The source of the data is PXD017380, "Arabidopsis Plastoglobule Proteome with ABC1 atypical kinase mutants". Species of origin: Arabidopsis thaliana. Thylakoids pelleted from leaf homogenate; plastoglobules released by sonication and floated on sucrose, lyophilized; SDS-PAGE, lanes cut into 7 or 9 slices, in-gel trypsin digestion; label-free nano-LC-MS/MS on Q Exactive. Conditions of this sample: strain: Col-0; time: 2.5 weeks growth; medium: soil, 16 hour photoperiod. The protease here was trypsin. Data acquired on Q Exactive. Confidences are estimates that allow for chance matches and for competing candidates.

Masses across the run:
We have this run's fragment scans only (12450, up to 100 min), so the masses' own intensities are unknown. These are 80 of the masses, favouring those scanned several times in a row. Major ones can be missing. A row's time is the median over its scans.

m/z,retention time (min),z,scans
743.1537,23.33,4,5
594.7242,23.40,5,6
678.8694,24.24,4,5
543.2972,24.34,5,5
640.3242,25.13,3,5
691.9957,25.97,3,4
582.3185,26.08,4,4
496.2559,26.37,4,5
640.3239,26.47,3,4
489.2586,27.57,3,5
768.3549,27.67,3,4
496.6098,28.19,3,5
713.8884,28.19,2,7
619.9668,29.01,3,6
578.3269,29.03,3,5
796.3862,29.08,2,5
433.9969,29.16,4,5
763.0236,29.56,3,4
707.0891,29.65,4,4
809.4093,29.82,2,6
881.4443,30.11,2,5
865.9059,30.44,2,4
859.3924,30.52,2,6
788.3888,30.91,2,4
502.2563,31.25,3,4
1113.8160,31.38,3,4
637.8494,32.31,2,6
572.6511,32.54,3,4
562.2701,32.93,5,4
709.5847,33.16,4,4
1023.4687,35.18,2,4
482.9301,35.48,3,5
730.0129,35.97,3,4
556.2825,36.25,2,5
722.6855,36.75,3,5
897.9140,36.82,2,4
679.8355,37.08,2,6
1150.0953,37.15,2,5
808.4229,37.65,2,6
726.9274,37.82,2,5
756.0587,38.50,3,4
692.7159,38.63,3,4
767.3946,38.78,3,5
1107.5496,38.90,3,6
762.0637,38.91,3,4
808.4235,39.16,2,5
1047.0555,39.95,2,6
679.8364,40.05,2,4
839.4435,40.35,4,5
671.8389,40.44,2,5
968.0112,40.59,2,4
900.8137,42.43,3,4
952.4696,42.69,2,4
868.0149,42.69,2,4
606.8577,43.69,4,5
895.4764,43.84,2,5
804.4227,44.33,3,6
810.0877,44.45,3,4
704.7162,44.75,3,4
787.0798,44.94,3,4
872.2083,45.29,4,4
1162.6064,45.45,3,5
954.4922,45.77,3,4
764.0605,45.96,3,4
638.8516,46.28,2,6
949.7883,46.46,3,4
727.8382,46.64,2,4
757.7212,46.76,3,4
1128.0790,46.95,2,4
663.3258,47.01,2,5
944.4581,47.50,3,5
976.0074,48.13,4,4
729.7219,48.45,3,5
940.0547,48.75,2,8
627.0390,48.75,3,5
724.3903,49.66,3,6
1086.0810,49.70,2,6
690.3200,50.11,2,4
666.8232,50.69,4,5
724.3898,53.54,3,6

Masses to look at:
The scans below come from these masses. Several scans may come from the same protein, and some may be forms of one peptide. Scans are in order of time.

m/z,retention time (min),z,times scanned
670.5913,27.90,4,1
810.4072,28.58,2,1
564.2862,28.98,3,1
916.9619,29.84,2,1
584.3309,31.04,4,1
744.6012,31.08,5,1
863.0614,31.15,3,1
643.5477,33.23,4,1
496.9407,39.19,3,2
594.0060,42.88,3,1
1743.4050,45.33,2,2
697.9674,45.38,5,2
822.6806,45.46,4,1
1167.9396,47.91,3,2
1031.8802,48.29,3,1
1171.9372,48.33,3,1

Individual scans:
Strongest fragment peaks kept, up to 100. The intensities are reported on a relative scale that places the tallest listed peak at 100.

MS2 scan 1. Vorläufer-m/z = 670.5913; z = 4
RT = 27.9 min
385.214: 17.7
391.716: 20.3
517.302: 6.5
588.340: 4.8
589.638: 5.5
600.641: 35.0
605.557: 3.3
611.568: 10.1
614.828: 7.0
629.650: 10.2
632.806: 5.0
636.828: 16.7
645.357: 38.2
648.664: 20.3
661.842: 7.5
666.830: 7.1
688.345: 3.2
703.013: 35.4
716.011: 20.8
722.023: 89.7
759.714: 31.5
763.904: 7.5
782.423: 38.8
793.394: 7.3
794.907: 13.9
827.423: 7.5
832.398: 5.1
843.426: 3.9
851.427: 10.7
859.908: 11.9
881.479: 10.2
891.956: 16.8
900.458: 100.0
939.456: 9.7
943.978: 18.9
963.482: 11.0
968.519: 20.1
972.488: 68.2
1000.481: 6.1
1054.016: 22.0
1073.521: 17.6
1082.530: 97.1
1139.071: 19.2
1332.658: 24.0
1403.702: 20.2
Matched peaks: 517.302 -> y5; 588.340 -> y6; 645.357 -> y7; 782.423 -> y8; 391.716 -> y8++; 881.479 -> y9; 968.519 -> y10; 1332.658 -> y13; 666.830 -> y13++; 1403.702 -> y14; 794.907 -> y15++; 900.458 -> y17++; 600.641 -> y17+++; 943.978 -> y18++; 629.650 -> y18+++; 972.488 -> y19++; 648.664 -> y19+++; 1054.016 -> y20++; 703.013 -> y20+++; 1082.530 -> y21++; 722.023 -> y21+++; 1139.071 -> y22++; 759.714 -> y22+++; 843.426 -> y16-NH3++; 891.956 -> y17-NH3++; 963.482 -> y19-H2O++; 385.214 -> b4-H2O; 1073.521 -> b11-H2O
Putative peptide: VTTTIGYGSPNK(cam)ANSYSVHGAALGEK - 0.90
Protein: Transketolase-1, chloroplastic (TKL-1, Q8RWV0) (or a close relative)

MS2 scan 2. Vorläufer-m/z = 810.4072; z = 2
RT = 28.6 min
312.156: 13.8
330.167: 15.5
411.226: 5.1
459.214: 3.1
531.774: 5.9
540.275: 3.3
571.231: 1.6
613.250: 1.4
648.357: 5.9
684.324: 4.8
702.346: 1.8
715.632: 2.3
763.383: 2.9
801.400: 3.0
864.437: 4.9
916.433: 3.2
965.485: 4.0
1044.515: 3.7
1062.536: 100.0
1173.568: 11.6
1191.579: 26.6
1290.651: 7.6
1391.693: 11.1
Matched peaks: 648.357 -> y6; 763.383 -> y7; 864.437 -> y8; 965.485 -> y9; 1062.536 -> y10; 531.774 -> y10++; 1191.579 -> y11; 1290.651 -> y12; 1391.693 -> y13; 330.167 -> b3; 1044.515 -> y10-H2O; 1173.568 -> y11-H2O; 312.156 -> b3-H2O; 411.226 -> b4-H2O; 540.275 -> b5-H2O; 801.400 -> prec-H2O++
Putative peptide: VETVEPTTDSSIVDK - 0.99
Protein: Transketolase-1, chloroplastic (TKL-1, Q8RWV0)

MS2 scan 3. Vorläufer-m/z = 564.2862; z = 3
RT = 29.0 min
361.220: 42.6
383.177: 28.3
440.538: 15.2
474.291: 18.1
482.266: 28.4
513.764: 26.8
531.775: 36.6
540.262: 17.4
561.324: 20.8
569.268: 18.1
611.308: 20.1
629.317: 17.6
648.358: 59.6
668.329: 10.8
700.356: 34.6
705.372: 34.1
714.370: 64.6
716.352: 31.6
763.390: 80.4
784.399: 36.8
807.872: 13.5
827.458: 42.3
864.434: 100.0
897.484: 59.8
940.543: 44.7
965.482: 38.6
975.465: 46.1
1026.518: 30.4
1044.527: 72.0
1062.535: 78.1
Compared with scan 2, this peptide measures about 71.04 Da heavier. Shared peaks include that scan's y6, y7, y8, y9, y10 and y10++.
Matched peaks: 474.291 -> y4; 561.324 -> y5; 648.358 -> y6; 763.390 -> y7; 864.434 -> y8; 965.482 -> y9; 1062.535 -> y10; 531.775 -> y10++; 629.317 -> b6; 1044.527 -> y10-H2O; 482.266 -> b5-H2O; 611.308 -> b6-H2O
Putative peptide: AVETVEPTTDSSIVDK - 0.90
Protein: Transketolase-1, chloroplastic (TKL-1, Q8RWV0)

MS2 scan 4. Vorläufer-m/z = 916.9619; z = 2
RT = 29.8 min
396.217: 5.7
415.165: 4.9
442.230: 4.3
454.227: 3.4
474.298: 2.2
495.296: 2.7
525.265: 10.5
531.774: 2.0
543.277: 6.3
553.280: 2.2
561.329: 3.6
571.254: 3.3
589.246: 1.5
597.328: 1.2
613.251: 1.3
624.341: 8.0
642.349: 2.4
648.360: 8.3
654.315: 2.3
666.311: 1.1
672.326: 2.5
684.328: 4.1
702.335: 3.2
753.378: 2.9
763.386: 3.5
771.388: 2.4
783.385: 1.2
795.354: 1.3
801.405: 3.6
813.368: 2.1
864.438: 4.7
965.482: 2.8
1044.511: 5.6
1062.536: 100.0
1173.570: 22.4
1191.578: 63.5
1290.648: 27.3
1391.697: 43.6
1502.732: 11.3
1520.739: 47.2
Against scan 3, the neutral mass is about 142.07 Da heavier. The peaks in common include that scan's y4, y5, y6, y7, y8, y9, y10 and y10++. Moved by the same mass: that scan's b6 to 771.388 (b8 here).
Matched peaks: 474.298 -> y4; 561.329 -> y5; 648.360 -> y6; 763.386 -> y7; 864.438 -> y8; 965.482 -> y9; 1062.536 -> y10; 531.774 -> y10++; 1191.578 -> y11; 1290.648 -> y12; 1391.697 -> y13; 1520.739 -> y14; 442.230 -> b5; 543.277 -> b6; 642.349 -> b7; 771.388 -> b8; 1173.570 -> y11-H2O; 1502.732 -> y14-H2O; 801.405 -> y15-H2O++; 525.265 -> b6-H2O; 624.341 -> b7-H2O; 753.378 -> b8-H2O; 589.246 -> internal-PTTDSS
Putative peptide: AAAVETVEPTTDSSIVDK - 0.99
Protein: Transketolase-1, chloroplastic (TKL-1, Q8RWV0)

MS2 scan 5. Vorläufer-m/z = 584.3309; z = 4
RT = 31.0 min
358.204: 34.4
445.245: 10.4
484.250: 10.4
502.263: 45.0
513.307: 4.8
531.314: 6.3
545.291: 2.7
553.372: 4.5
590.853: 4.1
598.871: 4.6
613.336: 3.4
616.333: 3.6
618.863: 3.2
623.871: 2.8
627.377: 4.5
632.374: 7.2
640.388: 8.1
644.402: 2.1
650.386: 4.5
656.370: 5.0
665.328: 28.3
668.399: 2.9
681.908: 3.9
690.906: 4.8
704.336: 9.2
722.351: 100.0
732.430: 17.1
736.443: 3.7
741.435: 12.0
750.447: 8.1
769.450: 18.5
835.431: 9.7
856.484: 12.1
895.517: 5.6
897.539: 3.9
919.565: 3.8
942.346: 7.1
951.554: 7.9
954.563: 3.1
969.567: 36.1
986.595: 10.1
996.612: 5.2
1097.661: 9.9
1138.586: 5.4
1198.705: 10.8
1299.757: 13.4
Matched peaks: 358.204 -> y3; 445.245 -> y4; 502.263 -> y5; 665.328 -> y6; 722.351 -> y7; 835.431 -> y8; 1138.586 -> y11; 531.314 -> y15+++; 895.517 -> y17++; 545.291 -> b5; 856.484 -> b8; 969.567 -> b9; 1097.661 -> b10; 598.871 -> b11++; 750.447 -> b14++; 484.250 -> y5-H2O; 704.336 -> y7-H2O; 951.554 -> b9-H2O; 640.388 -> b12-H2O++; 690.906 -> b13-H2O++; 741.435 -> b14-H2O++; 553.372 -> internal-PTLIK
Putative peptide: TVTDKPTLIKVTTTIGYGSPNK - 0.99
Protein: Transketolase-1, chloroplastic (TKL-1, Q8RWV0)

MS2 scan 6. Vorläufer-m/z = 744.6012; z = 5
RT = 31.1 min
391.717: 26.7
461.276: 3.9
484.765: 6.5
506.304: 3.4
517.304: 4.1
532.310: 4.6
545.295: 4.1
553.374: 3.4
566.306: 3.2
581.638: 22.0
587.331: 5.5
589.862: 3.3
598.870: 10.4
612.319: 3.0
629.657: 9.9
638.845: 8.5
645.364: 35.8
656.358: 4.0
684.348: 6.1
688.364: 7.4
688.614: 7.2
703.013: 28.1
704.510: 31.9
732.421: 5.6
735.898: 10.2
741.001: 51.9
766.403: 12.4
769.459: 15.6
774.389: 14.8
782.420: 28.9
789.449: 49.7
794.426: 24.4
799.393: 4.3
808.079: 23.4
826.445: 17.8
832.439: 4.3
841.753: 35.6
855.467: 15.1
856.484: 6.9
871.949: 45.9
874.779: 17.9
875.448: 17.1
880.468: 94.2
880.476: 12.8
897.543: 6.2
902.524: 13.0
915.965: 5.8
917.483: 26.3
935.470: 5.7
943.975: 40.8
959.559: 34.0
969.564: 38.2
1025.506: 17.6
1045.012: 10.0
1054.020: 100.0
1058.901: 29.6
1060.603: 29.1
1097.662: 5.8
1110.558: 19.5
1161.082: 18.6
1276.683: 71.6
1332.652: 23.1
Compared with scan 1, this peptide measures about 1039.63 Da heavier. Recurring here: that scan's y5, y7, y8, y8++ and y13.
Matched peaks: 517.304 -> y5; 645.364 -> y7; 782.420 -> y8; 391.717 -> y8++; 484.765 -> y10++; 566.306 -> y11++; 1332.652 -> y13; 766.403 -> y15++; 871.949 -> y17++; 581.638 -> y17+++; 943.975 -> y19++; 629.657 -> y19+++; 1025.506 -> y20++; 1054.020 -> y21++; 703.013 -> y21+++; 1110.558 -> y22++; 1161.082 -> y23++; 774.389 -> y23+++; 808.079 -> y24+++; 841.753 -> y25+++; 874.779 -> y26+++; 917.483 -> y27+++; 1058.901 -> y31+++; 545.295 -> b5; 856.484 -> b8; 969.564 -> b9; 1097.662 -> b10; 598.870 -> b11++; 935.470 -> y19-NH3++; 1045.012 -> y21-H2O++; 589.862 -> b11-H2O++; 741.001 -> prec-H2O^5; 553.374 -> internal-PTLIK
Putative peptide: TVTDKPTLIKVTTTIGYGSPNKANSYSVHGAALGEK - 0.99
Protein: Transketolase-1, chloroplastic (TKL-1, Q8RWV0)

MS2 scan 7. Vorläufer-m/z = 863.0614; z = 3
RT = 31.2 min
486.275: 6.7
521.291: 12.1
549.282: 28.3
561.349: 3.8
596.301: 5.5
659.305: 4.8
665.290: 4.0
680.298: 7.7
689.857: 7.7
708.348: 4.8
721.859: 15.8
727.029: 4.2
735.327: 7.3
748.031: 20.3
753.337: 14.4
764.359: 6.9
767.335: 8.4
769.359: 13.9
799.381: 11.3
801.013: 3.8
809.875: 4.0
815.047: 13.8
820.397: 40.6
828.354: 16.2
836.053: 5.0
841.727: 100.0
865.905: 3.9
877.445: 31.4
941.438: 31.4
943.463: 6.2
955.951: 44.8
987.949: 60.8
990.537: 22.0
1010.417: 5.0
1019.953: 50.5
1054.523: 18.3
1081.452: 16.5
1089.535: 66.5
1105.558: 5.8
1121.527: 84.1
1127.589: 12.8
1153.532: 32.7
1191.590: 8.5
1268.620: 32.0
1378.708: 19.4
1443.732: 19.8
Matched peaks: 665.290 -> y5; 828.354 -> y6; 941.438 -> y7; 1054.523 -> y8; 1191.590 -> y9; 596.301 -> y9++; 1019.953 -> y17++; 1153.532 -> y20++; 769.359 -> y20+++; 815.047 -> y21+++; 549.282 -> b6; 767.335 -> b15++; 764.359 -> y6-CH4SO; 877.445 -> y7-CH4SO; 990.537 -> y8-CH4SO; 1127.589 -> y9-CH4SO; 753.337 -> y12-NH3++; 987.949 -> y17-CH4SO++; 1121.527 -> y20-CH4SO++; 841.727 -> prec-CH4SO+++
Putative peptide: SGHPGLPMGC(cam)APM(diox)AHILYDEVM(ox)R - 0.20; alternatively SGHPGLPM(diox)GC(cam)APMAHILYDEVM(ox)R - 0.15
Protein: Transketolase-1, chloroplastic (TKL-1, Q8RWV0), if the peptide is right

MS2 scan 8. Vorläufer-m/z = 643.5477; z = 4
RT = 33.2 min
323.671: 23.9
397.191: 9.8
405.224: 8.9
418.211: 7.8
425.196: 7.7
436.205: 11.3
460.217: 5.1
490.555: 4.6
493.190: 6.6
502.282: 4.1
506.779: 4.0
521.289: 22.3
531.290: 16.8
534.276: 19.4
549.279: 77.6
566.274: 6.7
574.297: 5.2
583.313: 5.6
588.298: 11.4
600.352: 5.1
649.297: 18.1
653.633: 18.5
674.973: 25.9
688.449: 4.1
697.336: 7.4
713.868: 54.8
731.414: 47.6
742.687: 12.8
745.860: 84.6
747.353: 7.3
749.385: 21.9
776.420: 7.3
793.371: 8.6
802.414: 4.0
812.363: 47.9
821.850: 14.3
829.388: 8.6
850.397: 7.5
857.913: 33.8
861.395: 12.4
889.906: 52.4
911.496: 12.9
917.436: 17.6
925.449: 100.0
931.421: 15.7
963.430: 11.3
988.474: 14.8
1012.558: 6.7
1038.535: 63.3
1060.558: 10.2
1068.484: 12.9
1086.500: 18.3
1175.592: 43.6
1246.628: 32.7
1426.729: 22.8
Matched peaks: 405.224 -> y3; 534.276 -> y4; 649.297 -> y5; 812.363 -> y6; 925.449 -> y7; 1038.535 -> y8; 1175.592 -> y9; 588.298 -> y9++; 1246.628 -> y10; 697.336 -> y11++; 745.860 -> y12++; 861.395 -> y14++; 889.906 -> y15++; 963.430 -> y16++; 674.973 -> y17+++; 1068.484 -> y18++; 549.279 -> b6; 323.671 -> b7++; 793.371 -> b8; 397.191 -> b8++; 850.397 -> b9; 1426.729 -> y12-CH4SO; 713.868 -> y12-CH4SO++; 857.913 -> y15-CH4SO++; 931.421 -> y16-CH4SO++; 521.289 -> a6; 566.274 -> internal-PM(ox)AHI
Putative peptide: SGHPGLPM(ox)GC(cam)APM(ox)AHILYDEVMR - 0.99
Protein: Transketolase-1, chloroplastic (TKL-1, Q8RWV0)

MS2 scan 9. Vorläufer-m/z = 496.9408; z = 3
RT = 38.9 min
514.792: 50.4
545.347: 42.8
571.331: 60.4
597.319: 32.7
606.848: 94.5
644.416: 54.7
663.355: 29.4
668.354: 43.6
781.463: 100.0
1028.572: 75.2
Matched peaks: 545.347 -> y4; 644.416 -> y5; 1028.572 -> y8; 514.792 -> y8++; 571.331 -> y9++; 606.848 -> y10++
Putative peptide: FEALGW(kyn)HVIWVK - 0.85
Protein: Transketolase-1, chloroplastic (TKL-1, Q8RWV0) (or a close relative)

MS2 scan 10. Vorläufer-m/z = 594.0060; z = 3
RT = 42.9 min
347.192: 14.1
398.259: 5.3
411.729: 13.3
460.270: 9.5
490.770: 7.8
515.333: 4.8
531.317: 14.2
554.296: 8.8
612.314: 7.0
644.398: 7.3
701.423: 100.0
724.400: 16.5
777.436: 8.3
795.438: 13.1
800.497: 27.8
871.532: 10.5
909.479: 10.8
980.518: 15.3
Matched peaks: 347.192 -> y3; 460.270 -> y4; 531.317 -> y5; 644.398 -> y6; 701.423 -> y7; 800.497 -> y8; 871.532 -> y9; 554.296 -> b6; 724.400 -> b8; 795.438 -> b9; 909.479 -> b10; 980.518 -> b11; 777.436 -> b9-H2O
Putative peptide: TGPLGQGIANAVGLALAEK - 0.99
Protein: Transketolase-1, chloroplastic (TKL-1, Q8RWV0) (or a close relative)

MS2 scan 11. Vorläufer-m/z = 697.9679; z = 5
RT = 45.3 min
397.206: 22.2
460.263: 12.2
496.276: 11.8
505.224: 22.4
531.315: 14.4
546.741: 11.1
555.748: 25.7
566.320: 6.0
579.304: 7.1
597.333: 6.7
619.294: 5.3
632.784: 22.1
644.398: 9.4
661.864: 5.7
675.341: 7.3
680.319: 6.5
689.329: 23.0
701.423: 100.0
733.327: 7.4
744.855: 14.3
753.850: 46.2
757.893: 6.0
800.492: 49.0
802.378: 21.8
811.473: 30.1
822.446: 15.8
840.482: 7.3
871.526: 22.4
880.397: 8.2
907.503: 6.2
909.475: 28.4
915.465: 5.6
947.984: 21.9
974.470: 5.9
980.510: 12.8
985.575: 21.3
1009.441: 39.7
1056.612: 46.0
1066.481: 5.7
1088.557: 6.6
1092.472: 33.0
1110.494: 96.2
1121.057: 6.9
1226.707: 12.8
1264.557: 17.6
Compared with scan 10, the neutral mass is about 1705.81 Da heavier. The peaks in common include that scan's y5, y6, y7, y8 and y9.
Matched peaks: 531.315 -> y5; 644.398 -> y6; 701.423 -> y7; 800.492 -> y8; 871.526 -> y9; 985.575 -> y10; 1056.612 -> y11; 1226.707 -> y13; 811.473 -> y17++; 619.294 -> b6; 733.327 -> b7; 880.397 -> b8; 1009.441 -> b9; 505.224 -> b9++; 1110.494 -> b10; 555.748 -> b10++; 1264.557 -> b12; 632.784 -> b12++; 689.329 -> b13++; 753.850 -> b14++; 1092.472 -> b10-H2O; 546.741 -> b10-H2O++; 680.319 -> b13-H2O++; 744.855 -> b14-H2O++; 496.276 -> internal-PGIEV
Putative peptide: TPGHPENFETPGIEVTTGPLGQGIANAVGLALAEK - 0.99
Protein: Transketolase-1, chloroplastic (TKL-1, Q8RWV0)

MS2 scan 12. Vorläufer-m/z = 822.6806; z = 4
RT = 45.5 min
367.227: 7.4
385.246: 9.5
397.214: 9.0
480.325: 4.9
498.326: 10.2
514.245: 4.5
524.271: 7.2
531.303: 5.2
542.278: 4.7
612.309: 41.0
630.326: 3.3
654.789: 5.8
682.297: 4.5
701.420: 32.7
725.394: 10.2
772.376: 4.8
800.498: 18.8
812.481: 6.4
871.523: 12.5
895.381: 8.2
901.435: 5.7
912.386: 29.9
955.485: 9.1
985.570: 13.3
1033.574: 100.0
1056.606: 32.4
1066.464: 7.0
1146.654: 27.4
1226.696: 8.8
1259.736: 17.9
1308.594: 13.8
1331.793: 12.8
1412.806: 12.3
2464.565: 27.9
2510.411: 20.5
Relative to scan 11, the neutral mass is about 198.11 Da lighter. The peaks in common include scan 11's y5, y7, y8, y9, y10, y11 and y13. Shifted by that mass, divided by the ion's charge: that scan's b8 to 682.297 (b6 here), b10 to 912.386 (b8 here), b12 to 1066.464 (b10 here), b14++ to 654.789 (b12++ here).
Matched peaks: 531.303 -> y5; 701.420 -> y7; 800.498 -> y8; 871.523 -> y9; 985.570 -> y10; 1056.606 -> y11; 1226.696 -> y13; 682.297 -> b6; 912.386 -> b8; 1066.464 -> b10; 1308.594 -> b12; 654.789 -> b12++
Putative peptide: GHPENFETPGIEVTTGPLGQGIANAVGLALAEK - 0.90
Protein: Transketolase-1, chloroplastic (TKL-1, Q8RWV0)

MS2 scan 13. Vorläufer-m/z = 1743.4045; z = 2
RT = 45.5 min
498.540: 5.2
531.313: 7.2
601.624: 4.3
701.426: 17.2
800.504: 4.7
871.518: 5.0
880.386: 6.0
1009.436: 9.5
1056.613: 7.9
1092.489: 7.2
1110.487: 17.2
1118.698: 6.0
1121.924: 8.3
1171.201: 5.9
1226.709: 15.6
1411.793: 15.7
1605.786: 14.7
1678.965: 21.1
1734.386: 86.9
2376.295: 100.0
Same neutral mass as scan 11, in a different charge state and at about the same time. Shared peaks include scan 11's b8, b9, b10, y5, y7, y9, y11 and y13.
Matched peaks: 531.313 -> y5; 701.426 -> y7; 871.518 -> y9; 1056.613 -> y11; 1226.709 -> y13; 1411.793 -> y15; 1678.965 -> y18; 2376.295 -> y25; 880.386 -> b8; 1009.436 -> b9; 1110.487 -> b10; 1605.786 -> b15; 1092.489 -> b10-H2O; 1734.386 -> prec-H2O++
Putative peptide: TPGHPENFETPGIEVTTGPLGQGIANAVGLALAEK - 0.90
Protein: Transketolase-1, chloroplastic (TKL-1, Q8RWV0)

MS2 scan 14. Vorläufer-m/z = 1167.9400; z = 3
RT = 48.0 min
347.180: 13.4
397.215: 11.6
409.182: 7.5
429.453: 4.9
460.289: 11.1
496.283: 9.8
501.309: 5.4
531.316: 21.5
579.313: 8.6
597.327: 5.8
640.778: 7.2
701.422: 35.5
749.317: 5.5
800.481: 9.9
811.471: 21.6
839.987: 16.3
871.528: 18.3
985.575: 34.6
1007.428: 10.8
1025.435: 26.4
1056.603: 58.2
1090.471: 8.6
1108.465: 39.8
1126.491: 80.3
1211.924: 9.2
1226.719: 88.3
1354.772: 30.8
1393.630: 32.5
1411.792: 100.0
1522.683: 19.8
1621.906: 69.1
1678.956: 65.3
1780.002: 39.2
Against scan 11, this peptide measures about 16.00 Da heavier. The peaks in common include scan 11's y5, y7, y8, y9, y10, y11, y13 and y17++. Moved by the same mass, divided by the ion's charge: that scan's b7 to 749.317, b9 to 1025.435, b10 to 1126.491, b12++ to 640.778.
Matched peaks: 531.316 -> y5; 701.422 -> y7; 800.481 -> y8; 871.528 -> y9; 985.575 -> y10; 1056.603 -> y11; 1226.719 -> y13; 1354.772 -> y14; 1411.792 -> y15; 1621.906 -> y17; 811.471 -> y17++; 1678.956 -> y18; 839.987 -> y18++; 1780.002 -> y19; 409.182 -> b4; 749.317 -> b7; 1025.435 -> b9; 1126.491 -> b10; 640.778 -> b12++; 1393.630 -> b13; 1522.683 -> b14; 1007.428 -> b9-H2O; 1108.465 -> b10-H2O; 597.327 -> internal-PGIEVT
Putative peptide: TP(ox)GHPENFETPGIEVTTGPLGQGIANAVGLALAEK - 0.65; alternatively TPGH(ox)PENFETPGIEVTTGPLGQGIANAVGLALAEK - 0.05
Protein: Transketolase-1, chloroplastic (TKL-1, Q8RWV0), if the peptide is right

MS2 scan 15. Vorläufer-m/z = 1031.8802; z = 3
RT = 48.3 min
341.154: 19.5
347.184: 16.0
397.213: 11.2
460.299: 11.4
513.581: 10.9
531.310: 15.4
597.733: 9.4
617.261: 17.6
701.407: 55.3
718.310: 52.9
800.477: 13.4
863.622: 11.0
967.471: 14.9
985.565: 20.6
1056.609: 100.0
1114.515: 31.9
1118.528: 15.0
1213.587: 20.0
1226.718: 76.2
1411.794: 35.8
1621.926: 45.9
Relative to scan 12, the neutral mass is about 194.07 Da lighter. Shared peaks include scan 12's y5, y7, y10, y11 and y13. Moved by the same mass: scan 12's b8 to 718.310 (b6 here), b12 to 1114.515 (b10 here).
Matched peaks: 531.310 -> y5; 701.407 -> y7; 800.477 -> y8; 985.565 -> y10; 1056.609 -> y11; 1226.718 -> y13; 1411.794 -> y15; 1621.926 -> y17; 617.261 -> b5; 718.310 -> b6; 1114.515 -> b10; 1213.587 -> b11; 967.471 -> b9-H2O; 397.213 -> internal-PGIE
Putative peptide: PENFETPGIEVTTGPLGQGIANAVGLALAEK - 0.90
Protein: Transketolase-1, chloroplastic (TKL-1, Q8RWV0)

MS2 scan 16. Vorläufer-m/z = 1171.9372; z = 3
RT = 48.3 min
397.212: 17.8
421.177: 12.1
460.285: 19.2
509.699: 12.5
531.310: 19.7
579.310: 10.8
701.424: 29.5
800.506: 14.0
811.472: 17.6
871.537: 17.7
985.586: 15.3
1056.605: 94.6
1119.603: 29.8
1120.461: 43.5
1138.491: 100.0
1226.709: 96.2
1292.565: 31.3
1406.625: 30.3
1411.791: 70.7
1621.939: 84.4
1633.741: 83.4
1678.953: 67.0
Matched peaks: 460.285 -> y4; 531.310 -> y5; 701.424 -> y7; 800.506 -> y8; 871.537 -> y9; 985.586 -> y10; 1056.605 -> y11; 1226.709 -> y13; 1411.791 -> y15; 1621.939 -> y17; 811.472 -> y17++; 1678.953 -> y18; 421.177 -> b4; 1138.491 -> b10; 1292.565 -> b12; 1633.741 -> b15; 1120.461 -> b10-H2O; 397.212 -> internal-PGIE
Putative peptide: T(fo)PGHPENFETPGIEVTTGPLGQGIANAVGLALAEK - 0.20; alternatively (fo)-TPGHPENFETPGIEVTTGPLGQGIANAVGLALAEK - 0.10
Protein: Transketolase-1, chloroplastic (TKL-1, Q8RWV0), if the peptide is right

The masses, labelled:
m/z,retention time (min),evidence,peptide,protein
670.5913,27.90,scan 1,VTTTIGYGSPNK(cam)ANSYSVHGAALGEK,TKL-1 (or a close relative)
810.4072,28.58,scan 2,VETVEPTTDSSIVDK,TKL-1
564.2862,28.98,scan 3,AVETVEPTTDSSIVDK,TKL-1
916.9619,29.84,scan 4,AAAVETVEPTTDSSIVDK,TKL-1
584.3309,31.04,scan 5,TVTDKPTLIKVTTTIGYGSPNK,TKL-1
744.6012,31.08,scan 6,TVTDKPTLIKVTTTIGYGSPNKANSYSVHGAALGEK,TKL-1
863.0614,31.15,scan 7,SGHPGLPMGC(cam)APM(diox)AHILYDEVM(ox)R (only a guess),"TKL-1, if the peptide is right"
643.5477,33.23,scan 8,SGHPGLPM(ox)GC(cam)APM(ox)AHILYDEVMR,TKL-1
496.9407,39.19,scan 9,FEALGW(kyn)HVIWVK,TKL-1 (or a close relative)
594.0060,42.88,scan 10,TGPLGQGIANAVGLALAEK,TKL-1 (or a close relative)
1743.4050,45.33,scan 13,TPGHPENFETPGIEVTTGPLGQGIANAVGLALAEK,TKL-1
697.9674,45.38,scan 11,TPGHPENFETPGIEVTTGPLGQGIANAVGLALAEK,TKL-1
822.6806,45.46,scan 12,GHPENFETPGIEVTTGPLGQGIANAVGLALAEK,TKL-1
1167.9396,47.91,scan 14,TP(ox)GHPENFETPGIEVTTGPLGQGIANAVGLALAEK (uncertain),"TKL-1, if the peptide is right"
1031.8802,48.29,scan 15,PENFETPGIEVTTGPLGQGIANAVGLALAEK,TKL-1
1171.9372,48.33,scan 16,T(fo)PGHPENFETPGIEVTTGPLGQGIANAVGLALAEK (only a guess),"TKL-1, if the peptide is right"

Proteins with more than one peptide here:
- Scans 1, 2, 3, 4, 5, 6, 8, 9, 10, 11, 12, 13 and 15: 12 peptides of Transketolase-1, chloroplastic (TKL-1, Q8RWV0). These scans cover residues 66-83, 101-123, 175-209, 283-294 and 312-347 of its 741 residues. 3 of the peptides could also come from a close relative. Scans 7, 14 and 16 may belong here too.